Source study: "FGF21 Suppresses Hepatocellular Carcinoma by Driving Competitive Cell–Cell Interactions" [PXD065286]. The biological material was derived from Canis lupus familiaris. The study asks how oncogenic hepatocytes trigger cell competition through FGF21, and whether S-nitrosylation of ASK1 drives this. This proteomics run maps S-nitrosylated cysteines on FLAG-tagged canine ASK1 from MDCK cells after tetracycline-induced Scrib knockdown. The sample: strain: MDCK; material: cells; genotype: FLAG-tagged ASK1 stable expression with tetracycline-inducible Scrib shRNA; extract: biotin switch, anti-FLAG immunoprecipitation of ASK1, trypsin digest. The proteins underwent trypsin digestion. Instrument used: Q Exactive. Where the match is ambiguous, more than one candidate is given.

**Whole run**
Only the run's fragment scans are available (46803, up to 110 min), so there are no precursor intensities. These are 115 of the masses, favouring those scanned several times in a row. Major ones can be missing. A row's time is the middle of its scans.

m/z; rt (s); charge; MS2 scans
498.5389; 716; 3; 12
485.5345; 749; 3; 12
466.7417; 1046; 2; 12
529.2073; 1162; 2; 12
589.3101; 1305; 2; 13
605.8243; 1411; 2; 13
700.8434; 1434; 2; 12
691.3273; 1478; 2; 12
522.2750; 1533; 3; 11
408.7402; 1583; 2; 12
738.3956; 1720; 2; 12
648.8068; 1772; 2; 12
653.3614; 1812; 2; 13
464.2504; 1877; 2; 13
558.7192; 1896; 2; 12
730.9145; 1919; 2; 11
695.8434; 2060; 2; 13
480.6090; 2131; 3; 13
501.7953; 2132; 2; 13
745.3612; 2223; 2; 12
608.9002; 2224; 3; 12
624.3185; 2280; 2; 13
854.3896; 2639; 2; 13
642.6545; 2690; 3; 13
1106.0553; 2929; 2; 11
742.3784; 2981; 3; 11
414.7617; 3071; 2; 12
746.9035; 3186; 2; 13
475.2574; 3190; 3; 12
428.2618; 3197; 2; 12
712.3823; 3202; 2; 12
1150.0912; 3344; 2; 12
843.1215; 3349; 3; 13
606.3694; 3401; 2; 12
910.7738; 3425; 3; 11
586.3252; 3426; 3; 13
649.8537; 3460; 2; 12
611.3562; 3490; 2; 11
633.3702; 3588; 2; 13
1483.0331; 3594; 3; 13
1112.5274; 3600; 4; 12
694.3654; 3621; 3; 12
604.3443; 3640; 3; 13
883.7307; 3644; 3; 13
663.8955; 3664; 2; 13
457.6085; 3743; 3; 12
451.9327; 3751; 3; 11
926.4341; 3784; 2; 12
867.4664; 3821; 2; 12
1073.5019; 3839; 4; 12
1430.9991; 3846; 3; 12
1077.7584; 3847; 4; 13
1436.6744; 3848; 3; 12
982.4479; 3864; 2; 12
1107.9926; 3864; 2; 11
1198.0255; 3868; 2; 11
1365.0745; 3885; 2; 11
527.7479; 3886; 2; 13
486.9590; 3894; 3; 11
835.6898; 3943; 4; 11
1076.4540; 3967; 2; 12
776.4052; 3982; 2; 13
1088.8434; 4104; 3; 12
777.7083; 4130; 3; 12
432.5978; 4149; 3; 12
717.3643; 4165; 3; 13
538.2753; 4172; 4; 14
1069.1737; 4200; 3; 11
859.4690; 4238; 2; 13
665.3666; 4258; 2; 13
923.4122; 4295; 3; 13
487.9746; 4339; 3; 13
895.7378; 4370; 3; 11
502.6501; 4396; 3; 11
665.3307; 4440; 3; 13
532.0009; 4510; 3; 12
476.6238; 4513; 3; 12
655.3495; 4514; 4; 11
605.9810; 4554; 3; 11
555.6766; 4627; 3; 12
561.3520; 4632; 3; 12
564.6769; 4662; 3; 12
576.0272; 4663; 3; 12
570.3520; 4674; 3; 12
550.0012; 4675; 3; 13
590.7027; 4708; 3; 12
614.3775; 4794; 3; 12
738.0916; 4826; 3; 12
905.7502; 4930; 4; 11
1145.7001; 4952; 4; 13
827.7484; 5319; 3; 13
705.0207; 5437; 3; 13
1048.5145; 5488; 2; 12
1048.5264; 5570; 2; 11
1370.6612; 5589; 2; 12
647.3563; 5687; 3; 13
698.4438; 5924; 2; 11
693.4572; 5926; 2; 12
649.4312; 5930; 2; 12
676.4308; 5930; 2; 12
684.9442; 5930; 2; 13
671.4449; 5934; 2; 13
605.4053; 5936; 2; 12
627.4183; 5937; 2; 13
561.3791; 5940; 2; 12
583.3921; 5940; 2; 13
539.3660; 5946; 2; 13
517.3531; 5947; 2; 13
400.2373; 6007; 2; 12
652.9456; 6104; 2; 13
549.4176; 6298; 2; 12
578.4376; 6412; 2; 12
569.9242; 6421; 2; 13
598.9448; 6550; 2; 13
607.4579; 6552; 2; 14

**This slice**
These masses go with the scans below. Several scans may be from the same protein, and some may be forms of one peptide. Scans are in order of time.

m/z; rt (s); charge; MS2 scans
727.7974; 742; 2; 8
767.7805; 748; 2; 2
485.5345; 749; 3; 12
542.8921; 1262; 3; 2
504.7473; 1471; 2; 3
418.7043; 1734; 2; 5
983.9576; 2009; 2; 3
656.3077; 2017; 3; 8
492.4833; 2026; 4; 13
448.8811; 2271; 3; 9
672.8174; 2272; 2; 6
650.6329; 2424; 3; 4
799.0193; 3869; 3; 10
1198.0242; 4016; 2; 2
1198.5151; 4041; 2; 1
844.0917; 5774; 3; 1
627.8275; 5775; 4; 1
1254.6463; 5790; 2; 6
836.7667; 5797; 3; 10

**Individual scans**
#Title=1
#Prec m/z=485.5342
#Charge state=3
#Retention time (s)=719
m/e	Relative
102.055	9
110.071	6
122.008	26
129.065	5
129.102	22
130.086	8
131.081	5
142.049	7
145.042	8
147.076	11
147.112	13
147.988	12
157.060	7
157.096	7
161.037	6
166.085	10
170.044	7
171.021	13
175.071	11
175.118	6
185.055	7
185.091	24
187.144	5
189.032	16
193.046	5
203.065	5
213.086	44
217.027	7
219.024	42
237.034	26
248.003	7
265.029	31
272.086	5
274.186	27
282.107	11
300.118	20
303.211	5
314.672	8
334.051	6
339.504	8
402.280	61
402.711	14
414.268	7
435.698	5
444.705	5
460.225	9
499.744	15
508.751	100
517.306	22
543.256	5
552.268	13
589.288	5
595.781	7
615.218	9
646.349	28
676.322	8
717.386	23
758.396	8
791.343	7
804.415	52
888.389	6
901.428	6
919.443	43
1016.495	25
Explained peaks: 147.11: y1; 303.21: y2; 402.28: y3; 517.31: y4; 646.35: y5; 717.39: y6; 804.42: y7; 402.71: y7++; 919.44: y8; 460.23: y8++; 1016.50: y9; 508.75: y9++; 552.27: y10++; 595.78: y11++; 265.03: b2; 129.10: y1-H2O; 130.09: y1-NH3; 314.67: y5-H2O++; 901.43: y8-H2O; 499.74: y9-H2O++; 543.26: y10-H2O++; 334.05: b3-H2O; 122.01: a1; 237.03: a2; 147.08: SS-CO internal; 157.06: SS-H2O internal; 157.10: SP-CO internal; 175.07: SS internal; 185.06: DS-H2O internal; 185.09: SP internal; 203.07: DS internal; 213.09: PD internal; 282.11: SPD-H2O internal; 300.12: SPD internal; 615.22: PDSAED internal; 102.06: imm(E)
Best match: C[+45.9877]DSSPDSAEDVRK (very likely, 90%)

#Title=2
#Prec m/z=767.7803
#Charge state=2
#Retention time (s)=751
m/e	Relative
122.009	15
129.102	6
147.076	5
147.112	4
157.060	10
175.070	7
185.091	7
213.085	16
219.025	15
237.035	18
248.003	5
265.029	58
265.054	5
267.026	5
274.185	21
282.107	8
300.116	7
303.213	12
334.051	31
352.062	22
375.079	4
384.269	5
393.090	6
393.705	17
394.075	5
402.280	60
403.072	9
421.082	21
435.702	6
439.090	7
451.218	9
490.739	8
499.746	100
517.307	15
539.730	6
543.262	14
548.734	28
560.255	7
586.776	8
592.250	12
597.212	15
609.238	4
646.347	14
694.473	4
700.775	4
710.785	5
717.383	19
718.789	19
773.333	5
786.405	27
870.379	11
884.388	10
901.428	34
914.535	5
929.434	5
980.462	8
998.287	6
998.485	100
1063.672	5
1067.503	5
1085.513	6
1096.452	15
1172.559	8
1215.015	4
Compared with scan 1, the neutral mass is about 79.97 Da heavier. The peaks in common include that scan's b2, y1, y2, y3, y4, y5 and y6. Shifted by that mass, divided by the ion's charge: scan 1's y7 to 884.39, y9 to 1096.45, y9++ to 548.73, y10++ to 592.25.
Explained peaks: 147.11: y1; 303.21: y2; 402.28: y3; 517.31: y4; 646.35: y5; 717.38: y6; 884.39: y7; 1096.45: y9; 548.73: y9++; 592.25: y10++; 265.03: b2; 352.06: b3; 439.09: b4; 129.10: y1-H2O; 384.27: y3-H2O; 786.41: y7-H3PO4; 393.71: y7-H3PO4++; 901.43: y8-H3PO4; 451.22: y8-H3PO4++; 998.49: y9-H3PO4; 499.75: y9-H3PO4++; 539.73: y9-H2O++; 1085.51: y10-H3PO4; 543.26: y10-H3PO4++; 1172.56: y11-H3PO4; 586.78: y11-H3PO4++; 334.05: b3-H2O; 421.08: b4-H2O; 122.01: a1; 237.04: a2; 718.79: p-H3PO4++; 147.08: SS-CO internal; 157.06: SS-H2O internal; 175.07: SS internal; 185.09: SP internal; 213.09: PD internal; 282.11: SPD-H2O internal; 300.12: SPD internal
Best match: C[+45.9877]DSSPDS[+79.9663]AEDVRK (very likely, 90%)

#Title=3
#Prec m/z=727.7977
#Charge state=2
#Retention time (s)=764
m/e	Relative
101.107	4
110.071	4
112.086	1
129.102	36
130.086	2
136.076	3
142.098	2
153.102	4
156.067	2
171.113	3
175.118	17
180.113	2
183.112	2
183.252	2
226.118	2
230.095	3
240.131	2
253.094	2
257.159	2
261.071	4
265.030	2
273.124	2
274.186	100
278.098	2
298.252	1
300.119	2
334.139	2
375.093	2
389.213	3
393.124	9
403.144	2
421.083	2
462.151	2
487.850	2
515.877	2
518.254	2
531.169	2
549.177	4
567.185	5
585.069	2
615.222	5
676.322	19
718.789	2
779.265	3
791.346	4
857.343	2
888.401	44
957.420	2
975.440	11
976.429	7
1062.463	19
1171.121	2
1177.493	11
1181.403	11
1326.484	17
Explained peaks: 175.12: y1; 274.19: y2; 389.21: y3; 518.25: y4; 676.32: y6; 791.35: y7; 888.40: y8; 975.44: y9; 1062.46: y10; 1177.49: y11; 1326.48: y12; 278.10: b2; 393.12: b3; 567.19: b5; 779.27: b7; 1181.40: b11; 257.16: y2-NH3; 957.42: y9-H2O; 261.07: b2-NH3; 462.15: b4-H2O; 549.18: b5-H2O; 101.11: a1; 718.79: p-H2O++; 265.03: C[+45.9877]D internal; 300.12: SPD internal; 403.14: DSAE internal; 615.22: PDSAED internal; 112.09: imm(R-NH3)
Best match: KC[+45.9877]DSSPDSAEDVR (very likely, 90%)

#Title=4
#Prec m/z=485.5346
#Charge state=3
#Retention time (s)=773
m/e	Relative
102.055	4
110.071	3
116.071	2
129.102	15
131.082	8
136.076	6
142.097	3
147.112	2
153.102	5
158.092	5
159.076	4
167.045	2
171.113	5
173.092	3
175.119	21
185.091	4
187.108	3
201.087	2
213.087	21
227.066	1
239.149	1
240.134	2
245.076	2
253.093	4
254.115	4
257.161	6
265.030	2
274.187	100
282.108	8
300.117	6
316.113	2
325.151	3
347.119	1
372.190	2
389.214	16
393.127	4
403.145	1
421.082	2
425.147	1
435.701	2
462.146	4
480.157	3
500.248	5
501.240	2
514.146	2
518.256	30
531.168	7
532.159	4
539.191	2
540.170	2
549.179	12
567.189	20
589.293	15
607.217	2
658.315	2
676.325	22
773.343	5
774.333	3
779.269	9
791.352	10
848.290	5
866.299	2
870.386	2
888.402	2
Same neutral mass as scan 3, at another charge and at about the same time. The peaks in common include scan 3's b7, y1, y2, y3, y4, y6, y7 and y8.
Explained peaks: 175.12: y1; 274.19: y2; 389.21: y3; 518.26: y4; 589.29: y5; 676.33: y6; 791.35: y7; 888.40: y8; 393.13: b3; 480.16: b4; 567.19: b5; 779.27: b7; 866.30: b8; 158.09: y1-NH3; 257.16: y2-NH3; 372.19: y3-NH3; 500.25: y4-H2O; 658.32: y6-H2O; 773.34: y7-H2O; 774.33: y7-NH3; 870.39: y8-H2O; 435.70: y8-H2O++; 462.15: b4-H2O; 549.18: b5-H2O; 848.29: b8-H2O; 539.19: a5; 131.08: SA-CO internal; 159.08: SA internal; 173.09: AE-CO internal; 185.09: SP internal; 201.09: AE internal; 213.09: PD internal; 227.07: ED-H2O internal; 245.08: ED internal; 265.03: C[+45.9877]D internal; 282.11: SPD-H2O internal; 300.12: SPD internal; 316.11: AED internal; 403.15: DSAE internal; 102.06: imm(E)
Best match: KC[+45.9877]DSSPDSAEDVR (very likely, 90%)

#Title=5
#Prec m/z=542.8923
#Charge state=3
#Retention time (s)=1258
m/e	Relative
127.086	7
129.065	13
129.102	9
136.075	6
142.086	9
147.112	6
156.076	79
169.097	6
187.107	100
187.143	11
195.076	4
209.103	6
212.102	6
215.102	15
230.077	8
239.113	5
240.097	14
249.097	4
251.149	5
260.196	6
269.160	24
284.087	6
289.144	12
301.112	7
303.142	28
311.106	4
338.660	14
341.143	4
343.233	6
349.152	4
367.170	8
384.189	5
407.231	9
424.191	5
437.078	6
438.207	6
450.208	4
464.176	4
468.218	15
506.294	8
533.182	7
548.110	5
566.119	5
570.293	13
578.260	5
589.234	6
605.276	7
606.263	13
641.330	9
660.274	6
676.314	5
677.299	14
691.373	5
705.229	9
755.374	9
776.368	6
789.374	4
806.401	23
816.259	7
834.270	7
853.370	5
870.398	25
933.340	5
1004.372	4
Explained peaks: 156.08: y1; 269.16: y2; 384.19: y3; 533.18: y4; 705.23: y6; 834.27: y7; 933.34: y8; 1004.37: y9; 251.15: y2-H2O; 816.26: y7-H2O; 239.11: b2-H2O; 240.10: b2-NH3; 341.14: b3-NH3; 468.22: b4-H2O; 605.28: b5-H2O; 606.26: b5-NH3; 303.14: b5-H2O++; 676.31: b6-H2O; 677.30: b6-NH3; 338.66: b6-H2O++; 776.37: b7-NH3; 367.17: TQH internal; 437.08: GDC[+45.9877]D internal; 438.21: TQHA internal
Best match: QQTQHAVEGDC[+45.9877]DIH (very likely, 90%)

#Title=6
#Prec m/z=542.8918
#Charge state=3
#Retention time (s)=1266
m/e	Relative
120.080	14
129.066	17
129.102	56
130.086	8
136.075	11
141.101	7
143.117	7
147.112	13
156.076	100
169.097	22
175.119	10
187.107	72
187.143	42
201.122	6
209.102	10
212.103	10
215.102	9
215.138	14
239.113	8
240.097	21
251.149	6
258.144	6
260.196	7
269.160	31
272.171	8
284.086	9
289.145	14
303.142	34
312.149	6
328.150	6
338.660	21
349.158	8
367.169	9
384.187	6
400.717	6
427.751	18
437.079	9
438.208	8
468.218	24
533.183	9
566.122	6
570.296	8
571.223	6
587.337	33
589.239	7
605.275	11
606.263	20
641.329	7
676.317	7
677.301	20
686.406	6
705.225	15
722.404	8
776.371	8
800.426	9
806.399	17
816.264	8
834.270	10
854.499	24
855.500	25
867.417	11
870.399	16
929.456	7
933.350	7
Same precursor as scan 5 and at about the same time. Shared peaks include scan 5's y1, y2, y3, y4, y6, y7 and y8.
Explained peaks: 156.08: y1; 269.16: y2; 384.19: y3; 533.18: y4; 705.23: y6; 834.27: y7; 933.35: y8; 571.22: y10++; 312.15: b5++; 251.15: y2-H2O; 816.26: y7-H2O; 239.11: b2-H2O; 240.10: b2-NH3; 468.22: b4-H2O; 605.28: b5-H2O; 606.26: b5-NH3; 303.14: b5-H2O++; 676.32: b6-H2O; 677.30: b6-NH3; 338.66: b6-H2O++; 776.37: b7-NH3; 349.16: TQH-H2O internal; 367.17: TQH internal; 437.08: GDC[+45.9877]D internal; 438.21: TQHA internal
Best match: QQTQHAVEGDC[+45.9877]DIH (very likely, 90%)

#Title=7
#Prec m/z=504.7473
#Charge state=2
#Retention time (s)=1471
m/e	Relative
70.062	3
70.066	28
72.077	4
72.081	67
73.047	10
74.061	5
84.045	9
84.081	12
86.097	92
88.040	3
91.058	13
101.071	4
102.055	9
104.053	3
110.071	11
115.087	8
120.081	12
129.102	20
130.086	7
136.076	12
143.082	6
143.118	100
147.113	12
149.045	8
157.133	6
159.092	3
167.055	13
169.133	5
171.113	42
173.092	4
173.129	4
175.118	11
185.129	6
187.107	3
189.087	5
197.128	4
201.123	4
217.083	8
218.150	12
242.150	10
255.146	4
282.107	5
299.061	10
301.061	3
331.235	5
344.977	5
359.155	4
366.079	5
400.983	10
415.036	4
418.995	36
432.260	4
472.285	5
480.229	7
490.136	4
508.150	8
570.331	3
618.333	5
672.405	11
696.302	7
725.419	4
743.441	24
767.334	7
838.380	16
Explained peaks: 147.11: y1; 218.15: y2; 331.24: y3; 480.23: y4; 696.30: y6; 767.33: y7; 838.38: y8; 171.11: b2; 242.15: b3; 129.10: y1-H2O; 130.09: y1-NH3; 201.12: y2-NH3; 143.12: a2; 115.09: AA-CO internal; 143.08: AA internal; 157.13: IA-CO internal; 173.09: AT internal; 185.13: IA internal; 189.09: TD-CO internal; 217.08: TD internal; 359.16: AATD internal; 366.08: TDC[+45.9877] internal; 72.08: imm(V); 74.06: imm(T); 84.08: imm(K-NH3); 86.10: imm(L/I); 88.04: imm(D)
Best match: AVAATDC[+45.9877]IAK (very likely, 90%)

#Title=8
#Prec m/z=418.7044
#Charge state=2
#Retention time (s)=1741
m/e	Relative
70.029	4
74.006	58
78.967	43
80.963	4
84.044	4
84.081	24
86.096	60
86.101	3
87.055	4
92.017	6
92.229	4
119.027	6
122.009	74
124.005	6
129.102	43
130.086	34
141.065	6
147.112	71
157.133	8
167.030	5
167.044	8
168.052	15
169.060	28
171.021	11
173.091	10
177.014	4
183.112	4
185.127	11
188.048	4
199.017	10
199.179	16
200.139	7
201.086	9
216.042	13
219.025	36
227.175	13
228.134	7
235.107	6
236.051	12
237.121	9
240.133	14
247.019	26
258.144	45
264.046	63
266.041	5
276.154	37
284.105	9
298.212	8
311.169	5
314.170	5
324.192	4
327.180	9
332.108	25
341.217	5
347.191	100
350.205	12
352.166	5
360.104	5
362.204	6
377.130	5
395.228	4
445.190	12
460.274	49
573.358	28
Explained peaks: 147.11: y1; 276.15: y2; 347.19: y3; 460.27: y4; 573.36: y5; 264.05: b2; 377.13: b3; 129.10: y1-H2O; 130.09: y1-NH3; 258.14: y2-H2O; 247.02: b2-NH3; 360.10: b3-NH3; 122.01: a1; 236.05: a2; 157.13: LA-CO internal; 173.09: AE-CO internal; 185.13: LA internal; 199.18: LL-CO internal; 200.14: NL-CO internal; 201.09: AE internal; 227.18: LL internal; 228.13: NL internal; 298.21: LLA internal; 314.17: LAE internal; 341.22: NLL internal; 84.04: imm(E-H2O); 84.08: imm(K-NH3); 86.10: imm(L/I); 87.06: imm(N)
Best match: C[+45.9877]NLLAEK (very likely, 90%)

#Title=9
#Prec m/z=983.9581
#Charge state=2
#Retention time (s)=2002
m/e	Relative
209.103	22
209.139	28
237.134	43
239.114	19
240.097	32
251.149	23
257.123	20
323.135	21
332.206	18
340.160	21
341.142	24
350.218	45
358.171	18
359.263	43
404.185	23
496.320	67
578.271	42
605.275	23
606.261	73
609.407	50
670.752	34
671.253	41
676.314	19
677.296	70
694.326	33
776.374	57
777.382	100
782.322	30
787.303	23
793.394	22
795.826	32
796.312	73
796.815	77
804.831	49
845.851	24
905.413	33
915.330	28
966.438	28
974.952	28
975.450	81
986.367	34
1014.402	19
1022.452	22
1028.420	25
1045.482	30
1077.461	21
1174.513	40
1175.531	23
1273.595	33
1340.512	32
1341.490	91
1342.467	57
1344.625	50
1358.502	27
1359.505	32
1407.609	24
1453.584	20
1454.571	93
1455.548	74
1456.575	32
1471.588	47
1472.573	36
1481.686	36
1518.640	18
Compared with scan 5, the neutral mass is about 340.25 Da heavier. Shifted by that mass: that scan's y1 to 496.32 (y4 here), y2 to 609.41 (y5 here), y6 to 1045.48 (y9 here), y7 to 1174.51 (y10 here), y8 to 1273.60 (y11 here).
Explained peaks: 359.26: y3; 496.32: y4; 609.41: y5; 1045.48: y9; 1174.51: y10; 1273.60: y11; 1344.63: y12; 1481.69: y13; 257.12: b2; 358.17: b3; 694.33: b6; 793.39: b7; 1358.50: b12; 1471.59: b13; 804.83: b14++; 239.11: b2-H2O; 240.10: b2-NH3; 340.16: b3-H2O; 341.14: b3-NH3; 605.28: b5-H2O; 606.26: b5-NH3; 676.31: b6-H2O; 677.30: b6-NH3; 776.37: b7-NH3; 905.41: b8-NH3; 1077.46: b10-NH3; 1340.51: b12-H2O; 1341.49: b12-NH3; 670.75: b12-H2O++; 671.25: b12-NH3++; 1453.58: b13-H2O; 1454.57: b13-NH3; 795.83: b14-H2O++; 796.31: b14-NH3++; 845.85: b15-NH3++; 974.95: p-H2O++; 975.45: p-NH3++; 209.10: HA internal; 209.14: HV-CO internal; 237.13: HV internal; 251.15: IH internal; 350.22: IHV internal; 796.82: b14-NH3++ isotope; 1359.51: b12 isotope
Best match: QQTQHAVEGDC[+45.9877]DIHVLK (very likely, 90%)

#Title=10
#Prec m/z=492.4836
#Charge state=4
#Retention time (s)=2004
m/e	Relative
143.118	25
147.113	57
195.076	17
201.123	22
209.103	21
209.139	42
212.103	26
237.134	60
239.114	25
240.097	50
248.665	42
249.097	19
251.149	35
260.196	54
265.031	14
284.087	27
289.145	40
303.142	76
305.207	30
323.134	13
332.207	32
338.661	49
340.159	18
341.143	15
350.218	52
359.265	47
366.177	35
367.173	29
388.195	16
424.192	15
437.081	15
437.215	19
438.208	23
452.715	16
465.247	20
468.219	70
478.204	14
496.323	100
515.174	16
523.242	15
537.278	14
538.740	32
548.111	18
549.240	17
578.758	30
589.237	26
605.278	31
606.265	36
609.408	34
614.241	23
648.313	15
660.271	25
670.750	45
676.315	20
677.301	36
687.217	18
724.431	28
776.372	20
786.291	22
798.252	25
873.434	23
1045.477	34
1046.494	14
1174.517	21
The same neutral mass as scan 9, in a different charge state and at about the same time. Recurring here: that scan's y3, y4, y5, y9 and y10.
Explained peaks: 147.11: y1; 260.20: y2; 359.27: y3; 496.32: y4; 248.67: y4++; 609.41: y5; 305.21: y5++; 724.43: y6; 873.43: y7; 437.22: y7++; 1045.48: y9; 523.24: y9++; 1174.52: y10; 578.76: y10-H2O++; 239.11: b2-H2O; 240.10: b2-NH3; 340.16: b3-H2O; 341.14: b3-NH3; 468.22: b4-H2O; 605.28: b5-H2O; 606.27: b5-NH3; 303.14: b5-H2O++; 676.32: b6-H2O; 677.30: b6-NH3; 338.66: b6-H2O++; 776.37: b7-NH3; 388.20: b7-H2O++; 452.72: b8-H2O++; 538.74: b10-H2O++; 670.75: b12-H2O++; 209.10: HA internal; 209.14: HV-CO internal; 237.13: HV internal; 251.15: IH internal; 265.03: DC[+45.9877] internal; 350.22: IHV internal; 366.18: DIH internal; 367.17: TQH internal; 437.08: GDC[+45.9877]D internal; 438.21: TQHA internal; 465.25: DIHV internal; 515.17: C[+45.9877]DIH internal
Best match: QQTQHAVEGDC[+45.9877]DIHVLK (very likely, 90%)

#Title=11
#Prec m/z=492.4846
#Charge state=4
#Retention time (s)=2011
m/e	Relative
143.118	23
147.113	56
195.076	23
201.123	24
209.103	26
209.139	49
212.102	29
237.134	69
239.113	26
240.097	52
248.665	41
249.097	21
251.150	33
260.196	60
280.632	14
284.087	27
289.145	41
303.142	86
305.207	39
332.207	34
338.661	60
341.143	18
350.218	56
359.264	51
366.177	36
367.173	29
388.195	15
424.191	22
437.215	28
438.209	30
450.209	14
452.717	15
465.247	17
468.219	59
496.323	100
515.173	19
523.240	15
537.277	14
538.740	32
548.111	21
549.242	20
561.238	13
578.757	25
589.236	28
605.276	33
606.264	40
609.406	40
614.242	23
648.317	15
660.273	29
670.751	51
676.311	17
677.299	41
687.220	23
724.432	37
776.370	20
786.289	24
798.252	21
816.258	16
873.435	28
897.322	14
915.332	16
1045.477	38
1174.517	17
Same precursor as scan 10 and at about the same time. Recurring here: scan 10's y5, y5++, y6, y7, y7++, y9, y9++ and y10.
Explained peaks: 147.11: y1; 260.20: y2; 359.26: y3; 496.32: y4; 248.67: y4++; 609.41: y5; 305.21: y5++; 724.43: y6; 873.44: y7; 437.22: y7++; 1045.48: y9; 523.24: y9++; 1174.52: y10; 578.76: y10-H2O++; 239.11: b2-H2O; 240.10: b2-NH3; 341.14: b3-NH3; 468.22: b4-H2O; 605.28: b5-H2O; 606.26: b5-NH3; 303.14: b5-H2O++; 676.31: b6-H2O; 677.30: b6-NH3; 338.66: b6-H2O++; 776.37: b7-NH3; 388.20: b7-H2O++; 452.72: b8-H2O++; 538.74: b10-H2O++; 670.75: b12-H2O++; 209.10: HA internal; 209.14: HV-CO internal; 237.13: HV internal; 251.15: IH internal; 350.22: IHV internal; 366.18: DIH internal; 367.17: TQH internal; 438.21: TQHA internal; 465.25: DIHV internal; 515.17: C[+45.9877]DIH internal
Best match: QQTQHAVEGDC[+45.9877]DIHVLK (very likely, 90%)

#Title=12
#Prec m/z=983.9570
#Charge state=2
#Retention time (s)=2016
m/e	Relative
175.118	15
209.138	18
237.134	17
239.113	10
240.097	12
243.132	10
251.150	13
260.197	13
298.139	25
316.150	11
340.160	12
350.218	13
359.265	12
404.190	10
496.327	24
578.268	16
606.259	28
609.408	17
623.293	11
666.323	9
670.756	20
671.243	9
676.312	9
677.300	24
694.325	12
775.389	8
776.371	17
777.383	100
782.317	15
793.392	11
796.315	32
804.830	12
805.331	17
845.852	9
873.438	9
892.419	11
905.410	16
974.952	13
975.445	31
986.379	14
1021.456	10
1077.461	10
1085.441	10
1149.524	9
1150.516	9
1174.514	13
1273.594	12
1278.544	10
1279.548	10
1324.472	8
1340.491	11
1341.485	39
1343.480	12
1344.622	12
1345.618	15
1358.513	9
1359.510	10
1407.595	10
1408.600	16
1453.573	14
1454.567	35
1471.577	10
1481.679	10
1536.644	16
Same precursor as scan 9 and at about the same time. Recurring here: scan 9's b14++, y3, y4, y5, y10, y11, y12 and y13.
Explained peaks: 260.20: y2; 359.27: y3; 496.33: y4; 609.41: y5; 873.44: y7; 1174.51: y10; 1273.59: y11; 1344.62: y12; 1481.68: y13; 623.29: b5; 694.33: b6; 793.39: b7; 1358.51: b12; 1471.58: b13; 804.83: b14++; 239.11: b2-H2O; 240.10: b2-NH3; 340.16: b3-H2O; 606.26: b5-NH3; 676.31: b6-H2O; 677.30: b6-NH3; 775.39: b7-H2O; 776.37: b7-NH3; 905.41: b8-NH3; 1077.46: b10-NH3; 1340.49: b12-H2O; 1341.49: b12-NH3; 670.76: b12-H2O++; 671.24: b12-NH3++; 1453.57: b13-H2O; 1454.57: b13-NH3; 796.32: b14-NH3++; 845.85: b15-NH3++; 974.95: p-H2O++; 975.45: p-NH3++; 209.14: HV-CO internal; 237.13: HV internal; 251.15: IH internal; 350.22: IHV internal; 805.33: b14++ isotope; 1345.62: y12 isotope; 1359.51: b12 isotope
Best match: QQTQHAVEGDC[+45.9877]DIHVLK (very likely, 90%)

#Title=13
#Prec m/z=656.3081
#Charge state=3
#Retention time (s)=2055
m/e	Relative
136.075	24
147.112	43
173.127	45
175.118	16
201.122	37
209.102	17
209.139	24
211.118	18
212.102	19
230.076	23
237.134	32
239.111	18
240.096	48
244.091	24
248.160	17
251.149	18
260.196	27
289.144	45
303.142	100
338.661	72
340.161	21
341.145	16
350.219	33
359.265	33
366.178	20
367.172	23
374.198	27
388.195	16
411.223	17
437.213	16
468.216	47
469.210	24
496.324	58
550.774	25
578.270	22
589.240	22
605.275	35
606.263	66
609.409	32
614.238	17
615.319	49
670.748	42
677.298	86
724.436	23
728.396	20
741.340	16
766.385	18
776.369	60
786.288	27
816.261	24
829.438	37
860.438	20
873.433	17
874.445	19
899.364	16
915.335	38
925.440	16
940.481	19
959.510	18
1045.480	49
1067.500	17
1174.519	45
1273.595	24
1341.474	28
The same neutral mass as scan 9, at another charge. Recurring here: that scan's y3, y4, y5, y9, y10 and y11.
Explained peaks: 147.11: y1; 260.20: y2; 359.27: y3; 496.32: y4; 609.41: y5; 724.44: y6; 873.43: y7; 1045.48: y9; 1174.52: y10; 1273.60: y11; 741.34: y13++; 239.11: b2-H2O; 240.10: b2-NH3; 340.16: b3-H2O; 341.15: b3-NH3; 468.22: b4-H2O; 469.21: b4-NH3; 605.28: b5-H2O; 606.26: b5-NH3; 303.14: b5-H2O++; 677.30: b6-NH3; 338.66: b6-H2O++; 776.37: b7-NH3; 388.20: b7-H2O++; 1341.47: b12-NH3; 670.75: b12-H2O++; 209.10: HA internal; 209.14: HV-CO internal; 237.13: HV internal; 251.15: IH internal; 350.22: IHV internal; 366.18: DIH internal; 367.17: TQH internal; 437.21: HAVE internal
Best match: QQTQHAVEGDC[+45.9877]DIHVLK (very likely, 90%)

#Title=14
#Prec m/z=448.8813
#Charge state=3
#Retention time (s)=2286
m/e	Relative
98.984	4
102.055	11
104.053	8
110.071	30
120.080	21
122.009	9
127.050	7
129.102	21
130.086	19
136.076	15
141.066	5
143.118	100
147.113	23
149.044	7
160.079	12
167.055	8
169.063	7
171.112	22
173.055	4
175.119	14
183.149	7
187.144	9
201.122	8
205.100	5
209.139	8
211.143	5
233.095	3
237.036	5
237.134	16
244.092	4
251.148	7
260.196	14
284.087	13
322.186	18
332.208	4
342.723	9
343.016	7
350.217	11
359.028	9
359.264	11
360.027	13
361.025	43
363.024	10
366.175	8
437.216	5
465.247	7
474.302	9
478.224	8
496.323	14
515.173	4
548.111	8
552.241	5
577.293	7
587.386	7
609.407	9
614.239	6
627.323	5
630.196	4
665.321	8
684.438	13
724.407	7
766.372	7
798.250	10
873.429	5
Compared with scan 12, the neutral mass is about 622.28 Da lighter. Recurring here: scan 12's y2, y3, y4, y5 and y7. Shifted by that mass: that scan's b7 to 171.11 (b2 here).
Explained peaks: 147.11: y1; 260.20: y2; 359.26: y3; 496.32: y4; 609.41: y5; 873.43: y7; 437.22: y7++; 171.11: b2; 129.10: y1-H2O; 130.09: y1-NH3; 143.12: a2; 350.22: IHV internal; 366.18: DIH internal; 465.25: DIHV internal; 515.17: C[+45.9877]DIH internal; 102.06: imm(E); 110.07: imm(H)
Best match: AVEGDC[+45.9877]DIHVLK (very likely, 90%)

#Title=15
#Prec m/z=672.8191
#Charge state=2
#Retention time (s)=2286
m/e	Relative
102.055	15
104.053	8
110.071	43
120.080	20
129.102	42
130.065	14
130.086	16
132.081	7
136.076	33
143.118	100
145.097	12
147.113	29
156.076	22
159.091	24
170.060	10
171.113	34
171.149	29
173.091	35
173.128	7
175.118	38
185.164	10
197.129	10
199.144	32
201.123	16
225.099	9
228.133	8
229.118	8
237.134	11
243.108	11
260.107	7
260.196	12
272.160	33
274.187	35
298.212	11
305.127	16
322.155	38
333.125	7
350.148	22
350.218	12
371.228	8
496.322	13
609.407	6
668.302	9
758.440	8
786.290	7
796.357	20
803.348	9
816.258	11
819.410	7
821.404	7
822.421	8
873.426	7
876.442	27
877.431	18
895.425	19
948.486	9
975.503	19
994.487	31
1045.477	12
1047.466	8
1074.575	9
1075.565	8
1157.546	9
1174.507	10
The same neutral mass as scan 14, at another charge and at about the same time. The peaks in common include that scan's b2, y1, y2, y4, y5 and y7.
Explained peaks: 147.11: y1; 260.20: y2; 496.32: y4; 609.41: y5; 873.43: y7; 1045.48: y9; 1174.51: y10; 171.11: b2; 129.10: y1-H2O; 130.09: y1-NH3; 143.12: a2; 272.16: a3; 350.22: IHV internal; 102.06: imm(E); 110.07: imm(H)
Best match: AVEGDC[+45.9877]DIHVLK (very likely, 85%)

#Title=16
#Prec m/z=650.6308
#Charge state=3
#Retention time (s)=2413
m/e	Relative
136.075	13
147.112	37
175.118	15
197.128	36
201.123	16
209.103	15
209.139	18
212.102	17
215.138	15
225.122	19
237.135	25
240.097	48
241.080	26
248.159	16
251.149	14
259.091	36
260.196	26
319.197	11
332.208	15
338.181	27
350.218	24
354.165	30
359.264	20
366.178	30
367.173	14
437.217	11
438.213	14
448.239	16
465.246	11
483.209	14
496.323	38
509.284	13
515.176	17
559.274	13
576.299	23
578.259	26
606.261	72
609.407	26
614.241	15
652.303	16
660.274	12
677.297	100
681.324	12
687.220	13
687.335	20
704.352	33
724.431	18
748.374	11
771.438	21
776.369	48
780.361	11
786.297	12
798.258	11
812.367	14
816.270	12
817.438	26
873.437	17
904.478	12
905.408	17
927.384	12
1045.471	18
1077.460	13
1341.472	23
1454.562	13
Against scan 12, the neutral mass is about 17.03 Da lighter. Shared peaks include scan 12's y2, y3, y4, y5 and y7. Shifted by that mass: scan 12's b5 to 606.26, b6 to 677.30, b7 to 776.37, b12 to 1341.47, b13 to 1454.56.
Explained peaks: 147.11: y1; 260.20: y2; 359.26: y3; 496.32: y4; 609.41: y5; 724.43: y6; 873.44: y7; 437.22: y7++; 1045.47: y9; 240.10: b2; 606.26: b5; 677.30: b6; 776.37: b7; 905.41: b8; 1077.46: b10; 1341.47: b12; 1454.56: b13; 660.27: b6-NH3; 212.10: a2; 748.37: a7; 209.10: HA internal; 209.14: HV-CO internal; 237.14: HV internal; 251.15: IH internal; 350.22: IHV internal; 366.18: DIH internal; 367.17: TQH internal; 465.25: DIHV internal; 515.18: C[+45.9877]DIH internal
Best match: [-17.0265]-QQTQHAVEGDC[+45.9877]DIHVLK (very likely, 90%)

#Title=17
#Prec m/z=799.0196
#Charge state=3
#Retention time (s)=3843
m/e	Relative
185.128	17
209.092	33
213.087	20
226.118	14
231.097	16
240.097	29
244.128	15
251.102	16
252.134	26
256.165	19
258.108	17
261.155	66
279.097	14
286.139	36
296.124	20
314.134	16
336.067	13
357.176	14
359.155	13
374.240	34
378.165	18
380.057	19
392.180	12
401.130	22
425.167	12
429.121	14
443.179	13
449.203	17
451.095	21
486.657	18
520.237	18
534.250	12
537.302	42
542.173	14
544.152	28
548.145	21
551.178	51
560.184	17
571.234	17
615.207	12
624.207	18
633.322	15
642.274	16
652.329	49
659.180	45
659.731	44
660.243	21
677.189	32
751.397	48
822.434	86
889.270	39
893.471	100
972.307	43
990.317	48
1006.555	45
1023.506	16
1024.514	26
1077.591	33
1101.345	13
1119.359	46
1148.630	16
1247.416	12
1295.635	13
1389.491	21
Explained peaks: 261.16: y2; 374.24: y3; 537.30: y4; 652.33: y5; 751.40: y6; 822.43: y7; 893.47: y8; 1006.56: y9; 1077.59: y10; 1148.63: y11; 677.19: b6; 889.27: b8; 990.32: b9; 1119.36: b10; 1247.42: b11; 1389.49: b13; 244.13: y2-NH3; 209.09: b2-H2O; 429.12: b4-H2O; 544.15: b5-H2O; 659.18: b6-H2O; 972.31: b9-H2O; 1101.35: b10-H2O; 185.13: AL internal; 213.09: DP internal; 231.10: TE internal; 240.10: EQ-H2O internal; 251.10: DY-CO internal; 256.17: AAL internal; 258.11: EQ internal; 279.10: DY internal; 286.14: AVD internal; 296.12: PDT-H2O internal; 314.13: PDT internal; 336.07: AC[+45.9877]D internal; 357.18: AAVD internal; 359.16: TEQ internal; 378.17: VDY internal; 380.06: C[+45.9877]DD internal; 392.18: DYI internal; 443.18: PDTE internal; 449.20: AVDY internal; 451.10: AC[+45.9877]DD internal; 548.15: PAC[+45.9877]DD internal; 571.23: PDTEQ internal; 642.27: PDTEQA internal
Best match: EPAC[+45.9877]DDPDTEQAALAAVDYINK (very likely, 85%) or PEAC[+45.9877]DDPDTEQAALAAVDYINK (long shot, 5%)
The peaks leave doubt about the order of one residue pair.

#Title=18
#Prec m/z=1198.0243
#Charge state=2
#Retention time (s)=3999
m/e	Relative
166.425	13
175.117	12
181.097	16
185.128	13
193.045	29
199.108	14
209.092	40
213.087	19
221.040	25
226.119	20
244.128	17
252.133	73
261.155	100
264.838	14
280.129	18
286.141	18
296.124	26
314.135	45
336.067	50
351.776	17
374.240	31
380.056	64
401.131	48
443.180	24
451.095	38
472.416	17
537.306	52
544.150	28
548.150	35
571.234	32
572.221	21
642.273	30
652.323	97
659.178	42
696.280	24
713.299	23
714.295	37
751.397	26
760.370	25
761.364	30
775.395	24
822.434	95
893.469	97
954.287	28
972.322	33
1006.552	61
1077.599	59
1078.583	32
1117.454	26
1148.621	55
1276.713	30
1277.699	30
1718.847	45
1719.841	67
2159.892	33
Same neutral mass as scan 17, in a different charge state, but 3 min later. Shared peaks include that scan's y4, y5, y6, y7, y8, y9, y10 and y11.
Explained peaks: 261.16: y2; 374.24: y3; 537.31: y4; 652.32: y5; 751.40: y6; 822.43: y7; 893.47: y8; 1006.55: y9; 1077.60: y10; 1148.62: y11; 1276.71: y12; 1718.85: y16; 244.13: y2-NH3; 209.09: b2-H2O; 280.13: b3-H2O; 544.15: b5-H2O; 659.18: b6-H2O; 972.32: b9-H2O; 199.11: a2; 185.13: AL internal; 193.05: AC[+45.9877]-CO internal; 213.09: DP internal; 221.04: AC[+45.9877] internal; 286.14: AVD internal; 296.12: PDT-H2O internal; 314.14: PDT internal; 336.07: AC[+45.9877]D internal; 380.06: C[+45.9877]DD internal; 451.10: AC[+45.9877]DD internal; 548.15: PAC[+45.9877]DD internal; 571.23: PDTEQ internal; 642.27: PDTEQA internal; 1719.84: y16 isotope
Best match: EPAC[+45.9877]DDPDTEQAALAAVDYINK (very likely, 90%)

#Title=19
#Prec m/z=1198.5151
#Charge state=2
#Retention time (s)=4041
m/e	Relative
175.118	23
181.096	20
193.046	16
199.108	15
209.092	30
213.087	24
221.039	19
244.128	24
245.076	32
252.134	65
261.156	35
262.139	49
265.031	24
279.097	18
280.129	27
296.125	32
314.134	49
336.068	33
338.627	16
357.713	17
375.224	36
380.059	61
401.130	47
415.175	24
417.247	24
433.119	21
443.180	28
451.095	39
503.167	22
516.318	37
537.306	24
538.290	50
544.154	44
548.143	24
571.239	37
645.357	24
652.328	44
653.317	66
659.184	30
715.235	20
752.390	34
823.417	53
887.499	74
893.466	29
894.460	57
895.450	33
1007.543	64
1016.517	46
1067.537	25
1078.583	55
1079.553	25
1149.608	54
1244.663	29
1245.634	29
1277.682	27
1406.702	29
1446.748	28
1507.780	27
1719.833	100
Compared with scan 17, this peptide measures about 0.98 Da heavier. Shifted by that mass: scan 17's y2 to 262.14, y3 to 375.22, y4 to 538.29, y5 to 653.32, y6 to 752.39.
Explained peaks: 262.14: y2; 375.22: y3; 538.29: y4; 653.32: y5; 752.39: y6; 823.42: y7; 894.46: y8; 1007.54: y9; 1078.58: y10; 1149.61: y11; 1277.68: y12; 1406.70: y13; 1507.78: y14; 1719.83: y16; 244.13: y2-H2O; 209.09: b2-H2O; 280.13: b3-H2O; 544.15: b5-H2O; 659.18: b6-H2O; 199.11: a2; 213.09: DP internal; 265.03: C[+45.9877]D internal; 279.10: DY internal; 296.13: PDT-H2O internal; 314.13: PDT internal; 336.07: AC[+45.9877]D internal; 380.06: C[+45.9877]DD internal; 433.12: PAC[+45.9877]D internal; 443.18: PDTE internal; 451.10: AC[+45.9877]DD internal; 571.24: PDTEQ internal
Best match: EPAC[+45.9877]DDPDTEQAALAAVDYIN[+0.9840]K (very likely, 85%)

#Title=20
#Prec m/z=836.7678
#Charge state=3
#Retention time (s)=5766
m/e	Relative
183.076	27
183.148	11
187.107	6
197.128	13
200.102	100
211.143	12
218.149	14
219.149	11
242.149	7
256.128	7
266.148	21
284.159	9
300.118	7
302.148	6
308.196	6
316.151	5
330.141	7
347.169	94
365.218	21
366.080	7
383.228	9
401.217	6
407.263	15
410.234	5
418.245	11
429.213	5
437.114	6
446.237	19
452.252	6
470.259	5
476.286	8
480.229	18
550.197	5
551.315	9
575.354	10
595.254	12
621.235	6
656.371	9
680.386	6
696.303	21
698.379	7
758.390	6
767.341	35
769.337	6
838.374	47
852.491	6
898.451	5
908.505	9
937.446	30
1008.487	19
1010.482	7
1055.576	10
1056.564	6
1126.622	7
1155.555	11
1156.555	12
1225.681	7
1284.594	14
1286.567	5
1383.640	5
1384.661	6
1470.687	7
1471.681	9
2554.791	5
Compared with scan 7, the neutral mass is about 1499.80 Da heavier. The peaks in common include scan 7's y2, y4, y6, y7 and y8.
Explained peaks: 218.15: y2; 480.23: y4; 595.25: y5; 696.30: y6; 767.34: y7; 838.37: y8; 937.45: y9; 1008.49: y10; 1155.56: y11; 1284.59: y12; 1383.64: y13; 1470.69: y14; 200.10: b2; 347.17: b3; 446.24: b4; 656.37: b6; 852.49: b8; 183.08: b2-NH3; 330.14: b3-NH3; 429.21: b4-NH3; 418.25: a4; 183.15: PL-CO internal; 187.11: VS internal; 197.13: VP internal; 211.14: PL internal; 242.15: AVA internal; 266.15: PVS-H2O internal; 284.16: PVS internal; 308.20: PLP internal; 316.15: SVE internal; 366.08: TDC[+45.9877] internal; 383.23: PVSV internal; 407.26: VPLP internal; 437.11: ATDC[+45.9877] internal; 470.26: PVSVS internal; 1156.56: y11 isotope; 1471.68: y14 isotope
Best match: AQFVPLPVSVSVEFAVAATDC[+45.9877]IAK (very likely, 90%)

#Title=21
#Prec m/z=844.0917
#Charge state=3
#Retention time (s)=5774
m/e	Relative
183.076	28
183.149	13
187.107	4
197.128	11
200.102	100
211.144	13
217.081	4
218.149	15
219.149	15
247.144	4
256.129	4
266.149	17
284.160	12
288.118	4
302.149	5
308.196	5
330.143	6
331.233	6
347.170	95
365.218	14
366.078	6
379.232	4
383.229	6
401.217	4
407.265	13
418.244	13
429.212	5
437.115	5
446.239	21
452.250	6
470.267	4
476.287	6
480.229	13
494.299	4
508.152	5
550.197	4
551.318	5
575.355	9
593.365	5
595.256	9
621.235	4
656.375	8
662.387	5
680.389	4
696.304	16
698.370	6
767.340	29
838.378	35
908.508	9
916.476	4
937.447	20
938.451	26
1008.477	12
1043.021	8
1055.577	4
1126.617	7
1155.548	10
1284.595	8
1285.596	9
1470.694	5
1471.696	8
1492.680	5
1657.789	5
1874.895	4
Explained peaks: 218.15: y2; 331.23: y3; 480.23: y4; 595.26: y5; 696.30: y6; 767.34: y7; 838.38: y8; 937.45: y9; 1008.48: y10; 1155.55: y11; 1492.68: y14; 1874.90: y18; 1043.02: y20++; 200.10: b2; 347.17: b3; 446.24: b4; 656.38: b6; 183.08: b2-NH3; 330.14: b3-NH3; 429.21: b4-NH3; 418.24: a4; 183.15: PL-CO internal; 187.11: VS internal; 197.13: VP internal; 211.14: PL internal; 217.08: TD internal; 219.15: FV-CO internal; 247.14: FV internal; 266.15: PVS-H2O internal; 284.16: PVS internal; 288.12: ATD internal; 308.20: PLP internal; 366.08: TDC[+45.9877] internal; 383.23: PVSV internal; 407.27: VPLP internal; 437.12: ATDC[+45.9877] internal; 494.30: PLPVS internal; 593.37: PLPVSV internal
Best match: AQFVPLPVSVSVEFAVAATDC(mmts)IAK plus a sodium ion in place of a proton (+21.982 Da), site not determined (toss-up, 40%)

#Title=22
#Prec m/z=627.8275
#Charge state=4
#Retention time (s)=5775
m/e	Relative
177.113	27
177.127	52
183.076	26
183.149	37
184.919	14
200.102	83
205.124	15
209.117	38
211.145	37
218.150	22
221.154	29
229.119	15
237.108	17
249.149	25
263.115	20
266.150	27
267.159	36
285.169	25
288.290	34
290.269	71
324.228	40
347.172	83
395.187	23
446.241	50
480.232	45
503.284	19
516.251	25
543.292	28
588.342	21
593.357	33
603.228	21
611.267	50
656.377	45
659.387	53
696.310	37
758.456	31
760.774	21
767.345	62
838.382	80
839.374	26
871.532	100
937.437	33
Same neutral mass as scan 20, at another charge and at about the same time. Shared peaks include scan 20's b3, b4, b6, y2, y4, y6, y7 and y8.
Explained peaks: 218.15: y2; 480.23: y4; 696.31: y6; 767.35: y7; 838.38: y8; 200.10: b2; 347.17: b3; 446.24: b4; 543.29: b5; 656.38: b6; 183.08: b2-NH3
Best match: AQFVPLPVSVSVEFAVAATDC[+45.9877]IAK (very likely, 90%)

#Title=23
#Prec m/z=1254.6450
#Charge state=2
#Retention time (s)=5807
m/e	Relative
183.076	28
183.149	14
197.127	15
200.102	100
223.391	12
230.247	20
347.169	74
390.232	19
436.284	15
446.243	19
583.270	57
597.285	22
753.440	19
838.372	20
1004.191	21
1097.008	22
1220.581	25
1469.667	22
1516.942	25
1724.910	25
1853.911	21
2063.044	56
Same neutral mass as scan 22, in a different charge state. The peaks in common include that scan's b2, b3, b4 and y8.
Explained peaks: 838.37: y8; 2063.04: y20; 200.10: b2; 347.17: b3; 446.24: b4; 753.44: b7; 183.08: b2-NH3; 1724.91: b17-NH3; 197.13: VP internal
Best match: AQFVPLPVSVSVEFAVAATDC[+45.9877]IAK (toss-up, 60%)

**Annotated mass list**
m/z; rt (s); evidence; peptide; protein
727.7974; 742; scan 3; KC[+45.9877]DSSPDSAEDVR; AHSG of Bos taurus, a contaminant
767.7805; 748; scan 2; C[+45.9877]DSSPDS[+79.9663]AEDVRK; AHSG of Bos taurus, a contaminant
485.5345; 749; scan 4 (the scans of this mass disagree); KC[+45.9877]DSSPDSAEDVR; AHSG of Bos taurus, a contaminant
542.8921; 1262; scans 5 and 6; QQTQHAVEGDC[+45.9877]DIH; AHSG of Bos taurus, a contaminant
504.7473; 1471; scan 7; AVAATDC[+45.9877]IAK; AHSG of Bos taurus, a contaminant
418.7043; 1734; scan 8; C[+45.9877]NLLAEK; AHSG of Bos taurus, a contaminant
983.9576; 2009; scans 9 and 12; QQTQHAVEGDC[+45.9877]DIHVLK; AHSG of Bos taurus, a contaminant
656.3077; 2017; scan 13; QQTQHAVEGDC[+45.9877]DIHVLK; AHSG of Bos taurus, a contaminant
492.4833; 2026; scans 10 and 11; QQTQHAVEGDC[+45.9877]DIHVLK; AHSG of Bos taurus, a contaminant
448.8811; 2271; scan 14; AVEGDC[+45.9877]DIHVLK; AHSG of Bos taurus, a contaminant
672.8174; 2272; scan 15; AVEGDC[+45.9877]DIHVLK; AHSG of Bos taurus, a contaminant
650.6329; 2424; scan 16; [-17.0265]-QQTQHAVEGDC[+45.9877]DIHVLK; AHSG of Bos taurus, a contaminant
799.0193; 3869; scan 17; EPAC[+45.9877]DDPDTEQAALAAVDYINK; AHSG of Bos taurus, a contaminant
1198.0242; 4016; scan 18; EPAC[+45.9877]DDPDTEQAALAAVDYINK; AHSG of Bos taurus, a contaminant
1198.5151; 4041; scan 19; EPAC[+45.9877]DDPDTEQAALAAVDYIN[+0.9840]K; AHSG of Bos taurus, a contaminant
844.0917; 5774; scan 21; AQFVPLPVSVSVEFAVAATDC(mmts)IAK with a sodium ion in place of a proton (+21.982 Da); the site is not settled (only a guess); AHSG of Bos taurus, a contaminant, if the peptide is right
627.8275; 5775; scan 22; AQFVPLPVSVSVEFAVAATDC[+45.9877]IAK; AHSG of Bos taurus, a contaminant
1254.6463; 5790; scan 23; AQFVPLPVSVSVEFAVAATDC[+45.9877]IAK (uncertain); AHSG of Bos taurus, a contaminant, if the peptide is right
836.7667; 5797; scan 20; AQFVPLPVSVSVEFAVAATDC[+45.9877]IAK; AHSG of Bos taurus, a contaminant

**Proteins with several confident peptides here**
- Scans 1, 2, 3, 4, 5, 6, 7, 8, 9, 10, 11, 12, 13, 14, 15, 16, 17, 18, 19, 20 and 22: 9 peptides of Alpha-2-HS-glycoprotein (AHSG, P12763, Bos taurus), a common contaminant. These scans cover residues 29-50, 104-120, 131-144, 188-211 and 219-225 of its 359 residues. Scans 21 and 23 may belong here too.